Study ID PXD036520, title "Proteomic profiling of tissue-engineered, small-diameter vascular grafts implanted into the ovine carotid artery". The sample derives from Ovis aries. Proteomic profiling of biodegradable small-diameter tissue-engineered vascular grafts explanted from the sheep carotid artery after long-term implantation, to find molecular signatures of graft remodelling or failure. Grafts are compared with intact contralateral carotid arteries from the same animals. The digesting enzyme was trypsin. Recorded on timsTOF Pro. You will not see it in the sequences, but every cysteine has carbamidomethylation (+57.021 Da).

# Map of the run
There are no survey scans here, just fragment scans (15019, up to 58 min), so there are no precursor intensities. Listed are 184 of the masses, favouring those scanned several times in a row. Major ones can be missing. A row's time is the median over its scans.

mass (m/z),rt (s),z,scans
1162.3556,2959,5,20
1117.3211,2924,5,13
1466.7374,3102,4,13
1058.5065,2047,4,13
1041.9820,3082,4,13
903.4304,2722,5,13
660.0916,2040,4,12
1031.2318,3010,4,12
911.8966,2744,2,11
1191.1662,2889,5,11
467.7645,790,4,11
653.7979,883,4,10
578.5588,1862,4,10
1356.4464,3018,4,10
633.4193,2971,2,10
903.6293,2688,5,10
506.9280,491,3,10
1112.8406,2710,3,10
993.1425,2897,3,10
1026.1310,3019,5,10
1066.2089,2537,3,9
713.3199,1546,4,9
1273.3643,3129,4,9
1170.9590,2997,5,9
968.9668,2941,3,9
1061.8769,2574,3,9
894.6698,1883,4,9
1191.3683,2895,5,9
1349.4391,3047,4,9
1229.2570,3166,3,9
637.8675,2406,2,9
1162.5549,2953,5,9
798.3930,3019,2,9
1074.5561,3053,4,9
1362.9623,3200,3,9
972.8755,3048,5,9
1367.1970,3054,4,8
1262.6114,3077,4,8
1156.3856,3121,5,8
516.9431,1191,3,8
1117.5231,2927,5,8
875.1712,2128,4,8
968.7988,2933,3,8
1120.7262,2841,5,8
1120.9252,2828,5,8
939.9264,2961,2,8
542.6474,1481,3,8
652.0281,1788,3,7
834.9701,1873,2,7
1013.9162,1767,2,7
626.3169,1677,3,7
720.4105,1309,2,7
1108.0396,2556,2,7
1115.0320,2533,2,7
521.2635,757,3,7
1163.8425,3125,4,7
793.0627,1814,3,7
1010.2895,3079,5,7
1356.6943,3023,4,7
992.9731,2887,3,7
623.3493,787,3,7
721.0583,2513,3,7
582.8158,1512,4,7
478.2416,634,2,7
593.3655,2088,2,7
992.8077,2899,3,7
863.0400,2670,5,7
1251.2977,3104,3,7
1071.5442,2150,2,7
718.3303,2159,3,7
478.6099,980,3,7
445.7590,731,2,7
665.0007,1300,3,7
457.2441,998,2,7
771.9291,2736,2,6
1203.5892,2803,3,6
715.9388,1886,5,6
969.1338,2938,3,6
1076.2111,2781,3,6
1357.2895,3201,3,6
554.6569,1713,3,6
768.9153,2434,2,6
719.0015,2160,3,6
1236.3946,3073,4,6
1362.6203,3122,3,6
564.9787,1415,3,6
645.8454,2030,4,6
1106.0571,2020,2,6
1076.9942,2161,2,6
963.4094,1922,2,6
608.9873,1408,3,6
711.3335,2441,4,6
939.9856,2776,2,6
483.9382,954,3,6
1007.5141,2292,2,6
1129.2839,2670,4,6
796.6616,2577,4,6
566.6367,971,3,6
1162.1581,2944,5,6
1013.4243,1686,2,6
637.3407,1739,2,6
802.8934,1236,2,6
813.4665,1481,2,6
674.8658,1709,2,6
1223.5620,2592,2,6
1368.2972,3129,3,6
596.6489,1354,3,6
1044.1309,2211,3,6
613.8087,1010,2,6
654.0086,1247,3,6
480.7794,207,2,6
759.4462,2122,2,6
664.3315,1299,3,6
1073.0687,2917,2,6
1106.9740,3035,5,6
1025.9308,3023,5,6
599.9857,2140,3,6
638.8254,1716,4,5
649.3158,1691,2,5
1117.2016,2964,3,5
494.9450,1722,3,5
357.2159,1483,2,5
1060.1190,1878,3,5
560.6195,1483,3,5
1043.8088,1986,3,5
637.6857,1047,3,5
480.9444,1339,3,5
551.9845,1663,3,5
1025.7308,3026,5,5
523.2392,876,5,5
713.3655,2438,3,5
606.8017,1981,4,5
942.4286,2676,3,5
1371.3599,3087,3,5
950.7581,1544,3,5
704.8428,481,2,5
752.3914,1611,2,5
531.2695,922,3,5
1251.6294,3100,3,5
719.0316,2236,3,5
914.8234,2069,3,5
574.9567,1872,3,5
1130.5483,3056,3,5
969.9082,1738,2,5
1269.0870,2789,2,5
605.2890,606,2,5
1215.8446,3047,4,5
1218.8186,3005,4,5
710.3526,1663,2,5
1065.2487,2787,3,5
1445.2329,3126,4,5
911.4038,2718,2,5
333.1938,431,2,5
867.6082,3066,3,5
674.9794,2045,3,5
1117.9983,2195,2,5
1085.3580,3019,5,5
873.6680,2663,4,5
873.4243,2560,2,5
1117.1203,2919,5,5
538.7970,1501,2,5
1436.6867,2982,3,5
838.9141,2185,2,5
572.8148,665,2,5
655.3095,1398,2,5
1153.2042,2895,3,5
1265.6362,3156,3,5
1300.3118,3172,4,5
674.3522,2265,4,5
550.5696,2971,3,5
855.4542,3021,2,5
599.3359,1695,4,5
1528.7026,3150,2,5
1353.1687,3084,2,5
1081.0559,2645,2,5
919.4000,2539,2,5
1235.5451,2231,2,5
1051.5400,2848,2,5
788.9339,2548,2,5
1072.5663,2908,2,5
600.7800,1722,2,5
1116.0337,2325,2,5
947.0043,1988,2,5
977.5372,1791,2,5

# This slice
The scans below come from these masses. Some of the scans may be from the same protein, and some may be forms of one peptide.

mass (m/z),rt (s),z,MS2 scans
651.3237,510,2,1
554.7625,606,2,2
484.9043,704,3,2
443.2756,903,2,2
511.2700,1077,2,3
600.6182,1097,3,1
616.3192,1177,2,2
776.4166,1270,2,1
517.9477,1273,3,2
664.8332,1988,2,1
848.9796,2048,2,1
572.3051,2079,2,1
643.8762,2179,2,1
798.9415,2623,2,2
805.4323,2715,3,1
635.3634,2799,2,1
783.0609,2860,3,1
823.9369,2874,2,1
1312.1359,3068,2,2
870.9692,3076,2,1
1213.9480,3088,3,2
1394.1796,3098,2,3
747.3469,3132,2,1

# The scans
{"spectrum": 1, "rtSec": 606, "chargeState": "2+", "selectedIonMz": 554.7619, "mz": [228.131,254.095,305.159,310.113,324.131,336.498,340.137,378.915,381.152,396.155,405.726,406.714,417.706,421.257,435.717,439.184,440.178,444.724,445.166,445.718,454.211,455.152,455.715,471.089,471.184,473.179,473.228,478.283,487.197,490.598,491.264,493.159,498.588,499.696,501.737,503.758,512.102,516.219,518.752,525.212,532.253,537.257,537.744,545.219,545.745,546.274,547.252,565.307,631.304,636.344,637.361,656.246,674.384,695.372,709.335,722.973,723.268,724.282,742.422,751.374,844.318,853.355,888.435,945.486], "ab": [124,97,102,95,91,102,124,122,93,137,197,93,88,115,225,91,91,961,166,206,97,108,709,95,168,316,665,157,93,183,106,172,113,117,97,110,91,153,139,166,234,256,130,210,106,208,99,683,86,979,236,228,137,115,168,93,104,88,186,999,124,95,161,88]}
Peak labels:
mz,ion
421.257,y3
478.283,y4
565.307,y5
636.344,y6
751.374,y7
888.435,y8
444.724,y8^2
473.228,y9^2
473.179,b4
305.159,y2-NH3
435.717,y8-H2O^2
340.137,b3-H2O
310.113,int(GHD)
324.131,int(HDA)
381.152,int(GHDA)
Possible identities:
* YGHDASGVFR	0.99
From: Tensin-1 (JEQ12_009832, A0A836ABV3)

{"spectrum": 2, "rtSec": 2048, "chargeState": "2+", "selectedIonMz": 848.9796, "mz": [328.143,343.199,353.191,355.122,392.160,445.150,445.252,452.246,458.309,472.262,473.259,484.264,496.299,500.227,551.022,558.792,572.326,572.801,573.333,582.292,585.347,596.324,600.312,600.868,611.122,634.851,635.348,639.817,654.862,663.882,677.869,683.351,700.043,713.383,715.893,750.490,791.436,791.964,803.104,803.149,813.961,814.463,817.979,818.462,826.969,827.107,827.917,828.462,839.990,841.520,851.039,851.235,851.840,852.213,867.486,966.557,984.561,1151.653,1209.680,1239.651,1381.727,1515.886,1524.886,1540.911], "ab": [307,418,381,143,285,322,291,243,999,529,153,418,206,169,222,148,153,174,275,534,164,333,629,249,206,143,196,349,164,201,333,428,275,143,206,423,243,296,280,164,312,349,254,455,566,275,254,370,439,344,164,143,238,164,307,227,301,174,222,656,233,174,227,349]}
Peak labels:
mz,ion
458.309,y4
573.333,y5
984.561,y9
663.882,y13^2
472.262,b4
600.312,b6
1239.651,b12
966.557,y9-H2O
484.264,y9-NH3^2
1151.653,y11-NH3
654.862,y13-H2O^2
353.191,b3-H2O
582.292,b6-H2O
343.199,int(TGAL)
Possible identities:
* ALWTGALTPGRDAVLR	0.90
From: Ig-like domain-containing protein (JEQ12_005802, A0A836CZR9)

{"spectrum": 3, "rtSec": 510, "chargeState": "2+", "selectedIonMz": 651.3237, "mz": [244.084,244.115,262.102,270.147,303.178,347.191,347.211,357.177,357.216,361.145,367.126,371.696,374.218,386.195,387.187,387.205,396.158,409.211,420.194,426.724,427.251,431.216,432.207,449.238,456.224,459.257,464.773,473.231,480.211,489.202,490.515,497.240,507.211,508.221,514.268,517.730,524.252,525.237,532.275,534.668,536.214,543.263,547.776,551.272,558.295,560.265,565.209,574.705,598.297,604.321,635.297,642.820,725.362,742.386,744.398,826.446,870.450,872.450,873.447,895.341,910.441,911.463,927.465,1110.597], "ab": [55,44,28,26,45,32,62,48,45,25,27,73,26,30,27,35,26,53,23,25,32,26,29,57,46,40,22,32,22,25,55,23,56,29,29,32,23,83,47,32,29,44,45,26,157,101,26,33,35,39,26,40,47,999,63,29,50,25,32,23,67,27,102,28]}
Peak labels:
mz,ion
303.178,y2
374.218,y3
558.295,y5
742.386,y7
371.696,y7^2
870.450,y8
927.465,y9
262.102,b3
432.207,b5
560.265,b6
725.362,y7-NH3
426.724,y8-H2O^2
357.177,b4-H2O
910.441,b10-H2O
532.275,a6
642.820,precursor-NH3^2
Possible identities:
* SSSLGQPSPSAQR	0.99
From: Tensin-1 (JEQ12_009832, A0A836ABV3)

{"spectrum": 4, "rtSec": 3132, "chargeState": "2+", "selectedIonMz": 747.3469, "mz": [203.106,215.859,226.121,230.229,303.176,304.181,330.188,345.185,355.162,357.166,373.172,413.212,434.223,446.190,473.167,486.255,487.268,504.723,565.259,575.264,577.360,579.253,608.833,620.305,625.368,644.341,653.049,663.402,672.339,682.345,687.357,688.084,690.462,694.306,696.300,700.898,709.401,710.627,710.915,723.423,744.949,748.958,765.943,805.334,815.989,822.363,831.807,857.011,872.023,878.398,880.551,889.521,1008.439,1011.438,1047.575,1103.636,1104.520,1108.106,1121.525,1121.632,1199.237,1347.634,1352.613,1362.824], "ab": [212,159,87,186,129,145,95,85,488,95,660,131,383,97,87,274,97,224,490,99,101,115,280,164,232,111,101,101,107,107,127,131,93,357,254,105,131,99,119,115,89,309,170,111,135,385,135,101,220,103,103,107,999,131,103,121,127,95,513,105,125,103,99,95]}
Peak labels:
mz,ion
303.176,y2
434.223,y3
565.259,y4
694.306,y5
822.363,y6
1008.439,y7
504.723,y7^2
1121.525,y8
373.172,b3
486.255,b4
672.339,b5
805.334,y6-NH3
226.121,b2-H2O
355.162,b3-H2O
644.341,a5
Possible identities:
* [Carbamyl]-VTEIWQEMMQR	0.90
From: Superoxide dismutase 3 (SOD3, A0AC11D8X6)

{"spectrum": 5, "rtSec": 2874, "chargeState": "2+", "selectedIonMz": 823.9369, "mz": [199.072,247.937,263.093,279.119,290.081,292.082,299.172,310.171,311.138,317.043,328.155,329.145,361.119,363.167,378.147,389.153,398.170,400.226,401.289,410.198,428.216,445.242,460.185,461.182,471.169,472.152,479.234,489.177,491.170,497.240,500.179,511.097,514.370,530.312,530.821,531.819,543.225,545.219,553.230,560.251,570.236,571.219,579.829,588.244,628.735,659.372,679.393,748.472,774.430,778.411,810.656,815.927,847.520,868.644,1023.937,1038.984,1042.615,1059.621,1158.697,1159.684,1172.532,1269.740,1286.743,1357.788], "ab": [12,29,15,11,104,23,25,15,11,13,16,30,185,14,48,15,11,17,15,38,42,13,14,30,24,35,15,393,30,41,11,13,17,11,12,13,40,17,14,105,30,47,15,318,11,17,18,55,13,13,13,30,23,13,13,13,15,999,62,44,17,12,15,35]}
Peak labels:
mz,ion
401.289,y3
514.370,y4
748.472,y6
1059.621,y9
530.312,y9^2
1158.697,y10
1286.743,y11
1357.788,y12
679.393,y12^2
290.081,b2
361.119,b3
489.177,b4
588.244,b5
1269.740,y11-NH3
471.169,b4-H2O
472.152,b4-NH3
570.236,b5-H2O
571.219,b5-NH3
461.182,a4
560.251,a5
299.172,int(AQV)
311.138,int(EAQ-H2O)
329.145,int(EAQ)
428.216,int(EAQV)
Possible identities:
* CEAQVPDVSFLLLR	0.99
From: Ig-like domain-containing protein (JEQ12_005802, A0A836CZR9)

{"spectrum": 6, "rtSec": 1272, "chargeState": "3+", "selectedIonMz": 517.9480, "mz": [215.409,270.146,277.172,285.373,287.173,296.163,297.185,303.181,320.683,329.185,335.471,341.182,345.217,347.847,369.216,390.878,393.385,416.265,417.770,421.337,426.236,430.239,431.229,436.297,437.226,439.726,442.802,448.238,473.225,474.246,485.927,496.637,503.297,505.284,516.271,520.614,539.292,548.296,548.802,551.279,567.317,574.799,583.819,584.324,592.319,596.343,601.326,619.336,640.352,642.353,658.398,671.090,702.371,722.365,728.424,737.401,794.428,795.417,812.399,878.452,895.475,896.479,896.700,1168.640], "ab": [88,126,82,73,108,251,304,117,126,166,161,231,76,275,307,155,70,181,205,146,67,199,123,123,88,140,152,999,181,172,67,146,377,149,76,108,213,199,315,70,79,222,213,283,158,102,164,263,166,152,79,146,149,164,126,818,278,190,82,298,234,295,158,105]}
Peak labels:
mz,ion
303.181,y3
416.265,y4
503.297,y5
640.352,y6
320.683,y6^2
737.401,y7
794.428,y8
895.475,y9
448.238,y9^2
548.296,y11^2
583.819,y12^2
619.336,y13^2
878.452,y9-NH3
439.726,y9-NH3^2
539.292,y11-H2O^2
516.271,b11-H2O^2
287.173,a3
329.185,int(SIAG)
369.216,int(LTGP)
584.324,y12^2 13C
Possible identities:
* SNLAASLTGPHSIAGR	0.99
From: Superoxide dismutase 3 (SOD3, A0AC11D8X6)

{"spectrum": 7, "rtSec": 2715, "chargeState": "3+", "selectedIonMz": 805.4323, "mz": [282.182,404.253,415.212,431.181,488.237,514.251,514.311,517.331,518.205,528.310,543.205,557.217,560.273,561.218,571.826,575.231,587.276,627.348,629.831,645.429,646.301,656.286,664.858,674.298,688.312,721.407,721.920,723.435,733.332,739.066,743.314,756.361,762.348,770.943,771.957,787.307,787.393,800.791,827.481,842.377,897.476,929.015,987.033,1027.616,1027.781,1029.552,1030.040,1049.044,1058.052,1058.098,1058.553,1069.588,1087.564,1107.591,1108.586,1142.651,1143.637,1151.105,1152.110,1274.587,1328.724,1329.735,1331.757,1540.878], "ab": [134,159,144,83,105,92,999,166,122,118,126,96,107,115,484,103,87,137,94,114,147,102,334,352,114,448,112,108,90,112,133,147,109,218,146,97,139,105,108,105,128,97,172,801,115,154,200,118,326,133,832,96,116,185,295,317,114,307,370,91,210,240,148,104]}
Peak labels:
mz,ion
404.253,y4
517.331,y5
645.429,y6
1027.616,y10
514.311,y10^2
1142.651,y11
571.826,y11^2
1328.724,y12
664.858,y12^2
721.407,y13^2
1540.878,y14
770.943,y14^2
827.481,y15^2
1029.552,y19^2
1058.052,y20^2
1107.591,y21^2
1151.105,y22^2
646.301,b7
1049.044,y20-H2O^2
282.182,b3-H2O
743.314,b8-H2O
431.181,int(DSDL)
1329.735,y12 13C
Possible identities:
* ISVGSDSDLVIWDPDAVKIVSAK	0.99
From: Dihydropyrimidinase like 3 (DPYSL3, A0AC11CEE6)

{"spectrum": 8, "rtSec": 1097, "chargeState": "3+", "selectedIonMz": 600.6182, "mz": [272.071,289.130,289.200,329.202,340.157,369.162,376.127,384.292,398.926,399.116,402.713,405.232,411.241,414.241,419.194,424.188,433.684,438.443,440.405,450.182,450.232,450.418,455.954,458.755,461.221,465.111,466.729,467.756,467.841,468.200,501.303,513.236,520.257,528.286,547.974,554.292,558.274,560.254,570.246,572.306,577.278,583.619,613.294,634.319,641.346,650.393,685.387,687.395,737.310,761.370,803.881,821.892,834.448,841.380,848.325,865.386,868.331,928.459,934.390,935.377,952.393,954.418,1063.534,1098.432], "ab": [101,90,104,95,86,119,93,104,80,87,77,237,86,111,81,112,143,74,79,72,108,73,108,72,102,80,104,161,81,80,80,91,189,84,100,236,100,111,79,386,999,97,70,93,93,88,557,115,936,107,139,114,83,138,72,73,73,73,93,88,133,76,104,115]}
Peak labels:
mz,ion
405.232,y3
520.257,y4
577.278,y5
737.310,y6
369.162,y6^2
952.393,y8
572.306,b6
685.387,b7
1063.534,b10
289.130,y2-NH3
560.254,y5-NH3
848.325,y7-NH3
424.188,y7-H2O^2
934.390,y8-H2O
935.377,y8-NH3
1098.432,y9-NH3
841.380,y15-NH3^2
554.292,b6-H2O
376.127,int(SQC)
Possible identities:
* TGDGKILYSQCGDVMR	0.90
From: EF-hand domain-containing protein (JEQ12_014609, A0A836D5G7)

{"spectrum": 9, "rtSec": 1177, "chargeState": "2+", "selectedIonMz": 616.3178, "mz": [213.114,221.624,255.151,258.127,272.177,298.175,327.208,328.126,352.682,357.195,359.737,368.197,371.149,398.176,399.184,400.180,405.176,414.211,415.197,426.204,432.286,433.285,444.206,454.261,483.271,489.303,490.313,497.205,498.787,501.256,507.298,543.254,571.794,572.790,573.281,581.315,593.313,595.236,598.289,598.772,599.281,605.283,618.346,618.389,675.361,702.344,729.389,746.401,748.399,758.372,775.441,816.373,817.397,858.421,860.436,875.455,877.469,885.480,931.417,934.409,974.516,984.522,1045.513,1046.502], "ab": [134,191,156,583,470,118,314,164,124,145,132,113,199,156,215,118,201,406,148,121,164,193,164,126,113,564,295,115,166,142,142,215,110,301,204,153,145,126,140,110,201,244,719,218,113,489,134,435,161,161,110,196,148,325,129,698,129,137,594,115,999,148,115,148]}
Peak labels:
mz,ion
432.286,y4
489.303,y5
618.346,y6
746.401,y7
875.455,y8
974.516,y9
258.127,b2
357.195,b3
729.389,y7-NH3
858.421,y8-NH3
571.794,y10-H2O^2
Possible identities:
* AWVEQEGVSVK	0.99
From: Uncharacterized protein (LOC101114082, A0AC11D7C3)
Another precursor seems to contribute: WIDNPTVDDR, charge 2, m/z 615.79; its peaks: y3 405.176, b3 415.197, y6 702.344, y8 931.417

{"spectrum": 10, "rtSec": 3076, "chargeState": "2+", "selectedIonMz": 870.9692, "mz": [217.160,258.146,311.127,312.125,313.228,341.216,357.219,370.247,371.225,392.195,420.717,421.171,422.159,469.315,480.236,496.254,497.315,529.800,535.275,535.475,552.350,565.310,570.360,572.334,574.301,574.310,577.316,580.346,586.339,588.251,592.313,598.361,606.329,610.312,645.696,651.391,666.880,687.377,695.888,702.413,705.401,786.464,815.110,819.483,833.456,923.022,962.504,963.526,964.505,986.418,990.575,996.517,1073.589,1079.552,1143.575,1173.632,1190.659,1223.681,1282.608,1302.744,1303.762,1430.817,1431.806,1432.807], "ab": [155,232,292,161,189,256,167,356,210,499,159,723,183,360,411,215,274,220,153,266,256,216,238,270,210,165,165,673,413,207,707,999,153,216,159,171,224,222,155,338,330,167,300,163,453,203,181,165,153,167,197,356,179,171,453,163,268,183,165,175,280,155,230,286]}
Peak labels:
mz,ion
311.127,y2
1143.575,y9
258.146,b2
371.225,b3
598.361,b6
1302.744,b12
1430.817,b13
421.171,y3-H2O
422.159,y3-NH3
580.346,b6-H2O
529.800,b10-H2O^2
586.339,b11-H2O^2
370.247,int(KLGA)
592.313,int(PFFSL)
705.401,int(PFFSLL)
Possible identities:
* EKLGAVPFFSLLQYE	0.90
From: Adenine phosphoribosyltransferase (APRT, A0AC11BQW5)

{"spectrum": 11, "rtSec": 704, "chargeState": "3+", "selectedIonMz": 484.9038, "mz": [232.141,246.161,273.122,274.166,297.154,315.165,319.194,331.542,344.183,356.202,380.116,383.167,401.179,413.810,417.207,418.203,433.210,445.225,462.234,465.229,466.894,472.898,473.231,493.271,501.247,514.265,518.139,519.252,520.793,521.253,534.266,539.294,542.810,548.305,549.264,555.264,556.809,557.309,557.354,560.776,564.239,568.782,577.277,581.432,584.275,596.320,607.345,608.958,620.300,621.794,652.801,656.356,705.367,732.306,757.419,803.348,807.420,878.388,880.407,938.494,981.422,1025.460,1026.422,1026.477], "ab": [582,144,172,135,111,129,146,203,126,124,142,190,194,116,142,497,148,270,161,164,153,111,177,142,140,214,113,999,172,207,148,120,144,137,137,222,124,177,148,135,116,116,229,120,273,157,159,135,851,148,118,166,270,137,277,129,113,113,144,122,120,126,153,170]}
Peak labels:
mz,ion
232.141,y2
418.203,y4
519.252,y5
620.300,y6
878.388,y8
1025.460,y9
577.277,y10^2
417.207,b7^2
401.179,y4-NH3
501.247,y5-H2O
732.306,y7-NH3
557.309,b5-H2O
297.154,int(GEK-H2O)
315.165,int(GEK)
462.234,int(GEKF)
Possible identities:
* LGEKFEETTADGR	0.99
From: Fatty acid binding protein 5 (FABP5, A0AC11D781)

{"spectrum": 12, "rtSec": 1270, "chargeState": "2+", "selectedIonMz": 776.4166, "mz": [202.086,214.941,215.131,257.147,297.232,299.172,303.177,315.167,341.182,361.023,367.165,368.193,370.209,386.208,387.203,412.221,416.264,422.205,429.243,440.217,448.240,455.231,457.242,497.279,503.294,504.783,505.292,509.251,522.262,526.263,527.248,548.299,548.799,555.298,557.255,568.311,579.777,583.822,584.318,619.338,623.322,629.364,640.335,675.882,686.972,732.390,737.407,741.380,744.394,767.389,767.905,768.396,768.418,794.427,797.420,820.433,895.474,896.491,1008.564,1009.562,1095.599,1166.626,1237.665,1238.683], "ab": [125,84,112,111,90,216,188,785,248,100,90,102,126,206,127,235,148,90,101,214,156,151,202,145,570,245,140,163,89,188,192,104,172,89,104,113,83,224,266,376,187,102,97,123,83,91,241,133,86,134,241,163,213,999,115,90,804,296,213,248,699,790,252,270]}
Same neutral mass as scan 6, in a different charge state and at about the same time. The peaks in common include scan 6's y5, y7, y8, y9, y9^2, y11^2, y12^2 and y13^2.
Peak labels:
mz,ion
303.177,y3
416.264,y4
503.294,y5
737.407,y7
794.427,y8
895.474,y9
448.240,y9^2
1008.564,y10
504.783,y10^2
1095.599,y11
548.299,y11^2
1166.626,y12
583.822,y12^2
1237.665,y13
619.338,y13^2
675.882,y14^2
202.086,b2
315.167,b3
386.208,b4
457.242,b5
623.322,y6-NH3
368.193,b4-H2O
440.217,b5-NH3
526.263,b6-H2O
527.248,b6-NH3
640.335,b7-NH3
741.380,b8-NH3
797.420,b9-H2O
767.905,precursor-NH3^2
299.172,int(NLA)
370.209,int(NLAA)
584.318,y12^2 13C
1009.562,y10 13C
Possible identities:
* SNLAASLTGPHSIAGR	0.99
From: Superoxide dismutase 3 (SOD3, A0AC11D8X6)

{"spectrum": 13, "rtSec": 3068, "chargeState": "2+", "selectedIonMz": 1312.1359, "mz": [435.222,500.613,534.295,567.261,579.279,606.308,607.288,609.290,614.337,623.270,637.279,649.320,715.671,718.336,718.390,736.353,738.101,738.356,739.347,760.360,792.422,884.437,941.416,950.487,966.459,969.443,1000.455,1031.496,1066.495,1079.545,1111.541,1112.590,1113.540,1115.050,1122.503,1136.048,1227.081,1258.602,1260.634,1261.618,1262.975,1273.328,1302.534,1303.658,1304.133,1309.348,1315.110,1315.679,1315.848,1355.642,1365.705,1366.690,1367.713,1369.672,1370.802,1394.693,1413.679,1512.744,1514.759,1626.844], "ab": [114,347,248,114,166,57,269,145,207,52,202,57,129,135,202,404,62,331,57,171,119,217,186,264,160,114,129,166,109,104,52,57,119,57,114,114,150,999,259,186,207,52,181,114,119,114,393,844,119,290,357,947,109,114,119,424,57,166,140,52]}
Peak labels:
mz,ion
718.390,y6
1512.744,y13
1227.081,y21^2
435.222,b4
637.279,b6
736.353,b7
1111.541,b10
1258.602,b11
1355.642,b12
718.336,b7-H2O
609.290,a6
Possible identities:
* GIYTSDVFDLFPGTYQTLEMTPK	0.90
From: Ceruloplasmin (CP, Q9XT27)

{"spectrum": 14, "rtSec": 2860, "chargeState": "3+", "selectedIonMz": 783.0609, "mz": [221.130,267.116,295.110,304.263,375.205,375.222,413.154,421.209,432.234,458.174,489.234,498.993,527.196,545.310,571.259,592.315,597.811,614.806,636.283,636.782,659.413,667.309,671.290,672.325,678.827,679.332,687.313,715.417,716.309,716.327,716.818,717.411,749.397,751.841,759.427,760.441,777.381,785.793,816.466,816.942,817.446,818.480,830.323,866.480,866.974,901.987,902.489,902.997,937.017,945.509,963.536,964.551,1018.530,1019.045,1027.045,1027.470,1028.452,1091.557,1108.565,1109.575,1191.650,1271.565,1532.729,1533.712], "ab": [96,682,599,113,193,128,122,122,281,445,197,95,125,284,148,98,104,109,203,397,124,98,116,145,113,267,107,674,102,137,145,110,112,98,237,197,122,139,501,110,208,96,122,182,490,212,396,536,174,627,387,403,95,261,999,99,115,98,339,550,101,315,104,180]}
Peak labels:
mz,ion
375.205,y3
432.234,y4
545.310,y5
715.417,y7
816.466,y8
963.536,y9
1191.650,y11
759.427,y14^2
816.942,y15^2
866.480,y16^2
901.987,y17^2
945.509,y18^2
1027.045,y19^2
1108.565,y20^2
295.110,b2
458.174,b3
830.323,b7
1028.452,b9
1271.565,b11
636.283,b11^2
1018.530,y19-NH3^2
527.196,b4-H2O
267.116,a2
777.381,precursor-NH3^3
421.209,int(YSAV)
817.446,y15^2 13C
902.489,y17^2 13C
902.997,y17^2 13C2
Possible identities:
* MYYSAVDPTKDIFTGLIGPMK	0.99
From: a variant or close relative of Ceruloplasmin (CP, Q9XT27)

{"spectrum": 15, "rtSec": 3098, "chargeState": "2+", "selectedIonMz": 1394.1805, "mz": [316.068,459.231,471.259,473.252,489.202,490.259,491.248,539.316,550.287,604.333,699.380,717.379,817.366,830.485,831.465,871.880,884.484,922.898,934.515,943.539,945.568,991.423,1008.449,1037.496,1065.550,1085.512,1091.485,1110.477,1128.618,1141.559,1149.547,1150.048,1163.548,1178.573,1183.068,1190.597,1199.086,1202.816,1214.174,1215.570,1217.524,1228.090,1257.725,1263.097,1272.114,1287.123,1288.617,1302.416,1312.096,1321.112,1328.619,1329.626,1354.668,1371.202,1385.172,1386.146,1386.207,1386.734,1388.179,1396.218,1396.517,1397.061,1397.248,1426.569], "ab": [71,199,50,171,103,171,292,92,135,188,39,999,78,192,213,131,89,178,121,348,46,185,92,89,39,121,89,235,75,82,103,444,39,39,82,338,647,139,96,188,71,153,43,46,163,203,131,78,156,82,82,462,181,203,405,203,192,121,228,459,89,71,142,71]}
Peak labels:
mz,ion
490.259,y5
717.379,y7
943.539,y9
1128.618,y11
1287.123,y24^2
1008.449,b9
922.898,b17^2
1149.547,b21^2
1199.086,b22^2
1328.619,b25^2
699.380,y7-H2O
1091.485,b10-H2O
1190.597,b22-NH3^2
1385.172,precursor-H2O^2
489.202,int(IMED)
Possible identities:
* TLSSMIMEDTSGDYKNALLNLVGSDL	0.90
From: Uncharacterized protein (LOC101114082, A0AC11D7C3)

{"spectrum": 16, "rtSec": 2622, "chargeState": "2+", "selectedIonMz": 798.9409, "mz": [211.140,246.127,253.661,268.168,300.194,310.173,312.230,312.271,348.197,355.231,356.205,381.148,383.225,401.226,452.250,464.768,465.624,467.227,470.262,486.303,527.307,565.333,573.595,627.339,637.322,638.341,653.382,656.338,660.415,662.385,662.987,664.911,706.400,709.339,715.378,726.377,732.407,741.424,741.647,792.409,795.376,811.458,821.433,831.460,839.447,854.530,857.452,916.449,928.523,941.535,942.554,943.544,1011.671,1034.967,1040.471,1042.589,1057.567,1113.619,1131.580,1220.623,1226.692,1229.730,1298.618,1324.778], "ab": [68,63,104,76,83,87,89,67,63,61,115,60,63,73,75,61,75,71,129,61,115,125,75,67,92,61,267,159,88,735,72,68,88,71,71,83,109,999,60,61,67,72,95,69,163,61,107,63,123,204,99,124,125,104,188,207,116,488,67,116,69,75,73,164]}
Peak labels:
mz,ion
741.424,y6
941.535,y8
1042.589,y9
1113.619,y10
1226.692,y11
662.385,y12^2
656.338,b6
627.339,y5-NH3
653.382,y12-H2O^2
246.127,a2
383.225,int(PIAT)
470.262,int(ELVQ)
Possible identities:
* WSPIATSLPELVQR	0.90
From: Dynactin subunit 2 (DCTN2, A0AC11DWI2)

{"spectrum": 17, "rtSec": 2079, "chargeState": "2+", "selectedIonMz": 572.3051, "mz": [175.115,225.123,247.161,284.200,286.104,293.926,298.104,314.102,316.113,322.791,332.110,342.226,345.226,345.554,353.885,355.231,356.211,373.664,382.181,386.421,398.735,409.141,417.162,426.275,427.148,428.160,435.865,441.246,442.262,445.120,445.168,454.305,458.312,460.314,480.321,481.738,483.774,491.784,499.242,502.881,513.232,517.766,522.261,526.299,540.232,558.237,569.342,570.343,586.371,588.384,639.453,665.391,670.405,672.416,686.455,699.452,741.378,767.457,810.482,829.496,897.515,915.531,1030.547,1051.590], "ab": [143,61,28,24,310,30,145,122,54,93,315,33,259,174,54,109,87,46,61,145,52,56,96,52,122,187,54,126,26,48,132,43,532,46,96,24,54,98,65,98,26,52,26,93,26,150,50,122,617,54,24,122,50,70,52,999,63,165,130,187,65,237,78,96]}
Peak labels:
mz,ion
345.226,y3
458.312,y4
586.371,y5
699.452,y6
915.531,y8
1030.547,y9
316.113,b3
558.237,b5
569.342,y5-NH3
810.482,y7-H2O
897.515,y8-H2O
298.104,b3-H2O
427.148,b4-H2O
540.232,b5-H2O
284.200,int(LVA)
332.110,int(DSE)
454.305,int(LQLV)
Possible identities:
* [Acetyl]-ADSELQLVAR	0.99
From: Adenine phosphoribosyltransferase (APRT, A0AC11BQW5)

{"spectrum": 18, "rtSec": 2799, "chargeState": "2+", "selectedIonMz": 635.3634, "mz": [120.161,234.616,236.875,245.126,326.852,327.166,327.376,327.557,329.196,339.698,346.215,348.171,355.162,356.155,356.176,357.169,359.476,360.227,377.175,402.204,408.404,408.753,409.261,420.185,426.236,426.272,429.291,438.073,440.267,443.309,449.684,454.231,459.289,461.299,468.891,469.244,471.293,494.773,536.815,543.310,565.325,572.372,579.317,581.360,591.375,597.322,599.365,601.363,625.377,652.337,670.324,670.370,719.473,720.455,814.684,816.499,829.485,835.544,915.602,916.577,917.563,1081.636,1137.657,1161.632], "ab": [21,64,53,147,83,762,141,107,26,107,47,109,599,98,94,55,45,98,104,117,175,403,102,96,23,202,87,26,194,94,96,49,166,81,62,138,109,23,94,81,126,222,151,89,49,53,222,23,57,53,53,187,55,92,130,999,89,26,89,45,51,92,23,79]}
Peak labels:
mz,ion
459.289,y4
572.372,y5
360.227,y6^2
816.499,y7
408.753,y7^2
355.162,b4
454.231,b5
327.166,a4
426.236,a5
426.272,int(IIQA)
Possible identities:
* [Gln->pyro-Glu]-QSGVVPFIIQAK	0.99
From: Collagen type VI alpha 3 chain (COL6A3, A0AC11AU72)

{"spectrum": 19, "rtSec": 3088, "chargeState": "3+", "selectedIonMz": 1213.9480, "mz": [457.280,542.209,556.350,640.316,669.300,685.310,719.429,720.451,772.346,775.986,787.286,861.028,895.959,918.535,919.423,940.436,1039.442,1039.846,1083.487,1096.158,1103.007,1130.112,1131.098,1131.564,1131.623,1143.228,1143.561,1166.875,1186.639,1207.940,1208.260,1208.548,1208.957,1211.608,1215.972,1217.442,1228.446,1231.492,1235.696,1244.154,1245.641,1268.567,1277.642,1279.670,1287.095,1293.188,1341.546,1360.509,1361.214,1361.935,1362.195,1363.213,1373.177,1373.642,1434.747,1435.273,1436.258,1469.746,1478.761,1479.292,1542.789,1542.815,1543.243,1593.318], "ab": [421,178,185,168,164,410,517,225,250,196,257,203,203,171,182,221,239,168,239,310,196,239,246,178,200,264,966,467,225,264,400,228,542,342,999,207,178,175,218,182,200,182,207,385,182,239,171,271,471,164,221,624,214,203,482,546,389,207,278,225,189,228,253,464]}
Peak labels:
mz,ion
457.280,y5
556.350,y6
719.429,y14^2
861.028,y17^2
918.535,y18^2
1130.112,y21^2
1186.639,y22^2
1244.154,y23^2
1279.670,y24^2
1361.214,y25^2
1434.747,y26^2
1143.228,y31^3
685.310,b6
772.346,b7
919.423,b8
1268.567,b11
1469.746,y27-NH3^2
1207.940,precursor-H2O^3
1208.260,precursor-NH3^3
1143.561,y31^3 13C
Possible identities:
* IVNDDQSFYADIYMEDGLIKQIGDNLIVPGGVK	0.90
From: Dihydropyrimidinase like 3 (DPYSL3, A0AC11CEE6)

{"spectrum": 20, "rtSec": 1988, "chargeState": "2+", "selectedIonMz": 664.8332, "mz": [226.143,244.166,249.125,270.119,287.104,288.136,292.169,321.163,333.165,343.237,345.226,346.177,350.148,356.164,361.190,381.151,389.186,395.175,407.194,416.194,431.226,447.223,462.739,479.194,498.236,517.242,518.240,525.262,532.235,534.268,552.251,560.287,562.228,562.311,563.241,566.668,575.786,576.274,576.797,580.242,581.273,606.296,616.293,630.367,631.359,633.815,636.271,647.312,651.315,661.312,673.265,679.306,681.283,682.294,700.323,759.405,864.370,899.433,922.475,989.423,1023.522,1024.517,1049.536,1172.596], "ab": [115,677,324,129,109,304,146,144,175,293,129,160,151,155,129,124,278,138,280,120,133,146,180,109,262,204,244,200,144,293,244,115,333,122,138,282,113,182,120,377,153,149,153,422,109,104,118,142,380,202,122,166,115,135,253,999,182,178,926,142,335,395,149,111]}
Peak labels:
mz,ion
244.166,y2
343.237,y3
630.367,y5
759.405,y6
922.475,y7
1023.522,y8
407.194,b4
576.797,y9-H2O^2
288.136,b3-H2O
389.186,b4-H2O
552.251,b5-H2O
681.283,b6-H2O
479.194,int(YEW)
580.242,int(TYEW)
1024.517,y8 13C
Possible identities:
* GTFTYEWTVPK	0.99
From: Ceruloplasmin (CP, Q9XT27)

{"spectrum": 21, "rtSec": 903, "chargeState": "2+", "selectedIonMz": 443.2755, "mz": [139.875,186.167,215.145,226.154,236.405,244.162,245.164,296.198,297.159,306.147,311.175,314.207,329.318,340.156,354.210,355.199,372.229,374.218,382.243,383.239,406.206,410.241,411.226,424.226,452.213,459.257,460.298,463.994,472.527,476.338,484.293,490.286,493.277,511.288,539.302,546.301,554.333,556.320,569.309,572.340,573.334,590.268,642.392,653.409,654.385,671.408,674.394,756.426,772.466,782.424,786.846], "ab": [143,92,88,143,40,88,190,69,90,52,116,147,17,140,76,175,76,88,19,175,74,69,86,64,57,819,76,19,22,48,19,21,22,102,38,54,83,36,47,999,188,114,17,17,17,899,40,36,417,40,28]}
Peak labels: nothing assigned
Possible identities: no peptide assigned

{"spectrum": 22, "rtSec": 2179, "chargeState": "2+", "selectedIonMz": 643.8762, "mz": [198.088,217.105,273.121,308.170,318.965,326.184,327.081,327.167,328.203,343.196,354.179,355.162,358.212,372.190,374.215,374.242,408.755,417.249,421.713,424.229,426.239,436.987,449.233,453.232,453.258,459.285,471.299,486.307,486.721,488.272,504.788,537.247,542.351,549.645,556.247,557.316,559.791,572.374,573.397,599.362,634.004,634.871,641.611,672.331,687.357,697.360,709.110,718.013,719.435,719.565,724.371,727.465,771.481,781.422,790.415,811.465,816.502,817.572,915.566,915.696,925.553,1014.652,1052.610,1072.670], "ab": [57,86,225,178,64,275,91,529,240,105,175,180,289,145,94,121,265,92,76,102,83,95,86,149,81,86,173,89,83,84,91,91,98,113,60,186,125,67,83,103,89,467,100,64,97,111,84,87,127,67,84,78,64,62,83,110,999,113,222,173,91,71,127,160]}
Relative to scan 18, this peptide measures about 17.03 Da heavier. The peaks in common include that scan's y4, y5, y7 and y7^2. Shifted by that mass: that scan's b4 to 372.190.
Peak labels:
mz,ion
459.285,y4
572.374,y5
719.435,y6
816.502,y7
408.755,y7^2
915.566,y8
1014.652,y9
273.121,b3
372.190,b4
198.088,b2-H2O
354.179,b4-H2O
355.162,b4-NH3
697.360,b7-H2O
634.871,precursor-H2O^2
343.196,int(SGVV)
358.212,int(PFI)
471.299,int(PFII)
599.362,int(PFIIQ)
Possible identities:
* QSGVVPFIIQAK	0.99
From: Collagen type VI alpha 3 chain (COL6A3, A0AC11AU72)

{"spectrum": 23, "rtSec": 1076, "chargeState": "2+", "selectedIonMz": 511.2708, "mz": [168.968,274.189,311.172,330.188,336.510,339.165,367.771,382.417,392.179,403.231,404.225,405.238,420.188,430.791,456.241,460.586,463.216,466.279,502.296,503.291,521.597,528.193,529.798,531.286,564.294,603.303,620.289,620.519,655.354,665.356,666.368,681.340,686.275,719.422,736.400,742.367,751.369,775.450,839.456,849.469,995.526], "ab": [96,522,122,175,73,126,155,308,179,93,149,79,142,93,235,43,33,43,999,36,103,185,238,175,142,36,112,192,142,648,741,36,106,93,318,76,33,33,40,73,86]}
Peak labels:
mz,ion
274.189,y2
403.231,y3
502.296,y4
665.356,y5
736.400,y6
339.165,b4-H2O
463.216,int(AYVE)
Possible identities:
* EGVAYVEVR	0.99
From: Adenosine deaminase (ADA, A0AC11BFP1)

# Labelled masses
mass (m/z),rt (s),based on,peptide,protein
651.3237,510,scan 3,SSSLGQPSPSAQR,Tensin-1 (A0A836ABV3)
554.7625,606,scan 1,YGHDASGVFR,Tensin-1 (A0A836ABV3)
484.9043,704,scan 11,LGEKFEETTADGR,FABP5
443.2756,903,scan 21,unknown,-
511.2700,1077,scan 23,EGVAYVEVR,ADA
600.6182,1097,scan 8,TGDGKILYSQCGDVMR,EF-hand domain-containing protein (A0A836D5G7)
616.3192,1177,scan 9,AWVEQEGVSVK,Uncharacterized protein (A0AC11D7C3)
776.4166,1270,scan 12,SNLAASLTGPHSIAGR,SOD3
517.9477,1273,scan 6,SNLAASLTGPHSIAGR,SOD3
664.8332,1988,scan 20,GTFTYEWTVPK,CP
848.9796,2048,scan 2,ALWTGALTPGRDAVLR,Ig-like domain-containing protein (A0A836CZR9)
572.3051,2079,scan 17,[Acetyl]-ADSELQLVAR,APRT
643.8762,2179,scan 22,QSGVVPFIIQAK,COL6A3
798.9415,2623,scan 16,WSPIATSLPELVQR,DCTN2
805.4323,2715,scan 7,ISVGSDSDLVIWDPDAVKIVSAK,DPYSL3
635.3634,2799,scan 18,[Gln->pyro-Glu]-QSGVVPFIIQAK,COL6A3
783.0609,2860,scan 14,MYYSAVDPTKDIFTGLIGPMK,a variant or close relative of CP
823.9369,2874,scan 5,CEAQVPDVSFLLLR,Ig-like domain-containing protein (A0A836CZR9)
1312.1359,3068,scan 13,GIYTSDVFDLFPGTYQTLEMTPK,CP
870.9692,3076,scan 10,EKLGAVPFFSLLQYE,APRT
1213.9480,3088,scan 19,IVNDDQSFYADIYMEDGLIKQIGDNLIVPGGVK,DPYSL3
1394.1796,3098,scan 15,TLSSMIMEDTSGDYKNALLNLVGSDL,Uncharacterized protein (A0AC11D7C3)
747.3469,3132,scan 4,[Carbamyl]-VTEIWQEMMQR,SOD3

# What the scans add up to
- Scans 1 and 3: 2 peptides of Tensin-1 (JEQ12_009832, A0A836ABV3). These scans cover residues 734-743 and 1234-1246 of its 1916 residues.
- Scans 2 and 5: 2 peptides of Ig-like domain-containing protein (JEQ12_005802, A0A836CZR9). These scans cover residues 415-444 of its 503 residues.
- Scans 4, 6 and 12: 2 peptides of Superoxide dismutase 3 (SOD3, A0AC11D8X6). These scans cover residues 42-52 and 165-180 of its 244 residues.
- Scans 7 and 19: 2 peptides of Dihydropyrimidinase like 3 (DPYSL3, A0AC11CEE6). These scans cover residues 138-170 and 515-537 of its 684 residues.
- Scans 9 and 15: 2 peptides of Uncharacterized protein (LOC101114082, A0AC11D7C3). These scans cover residues 85-95 and 381-406 of its 406 residues.
- Scans 10 and 17: 2 peptides of Adenine phosphoribosyltransferase (APRT, A0AC11BQW5). These scans cover residues 2-11 and 166-180 of its 180 residues.
- Scans 13, 14 and 20: 3 peptides of Ceruloplasmin (CP, Q9XT27) or of its close relatives.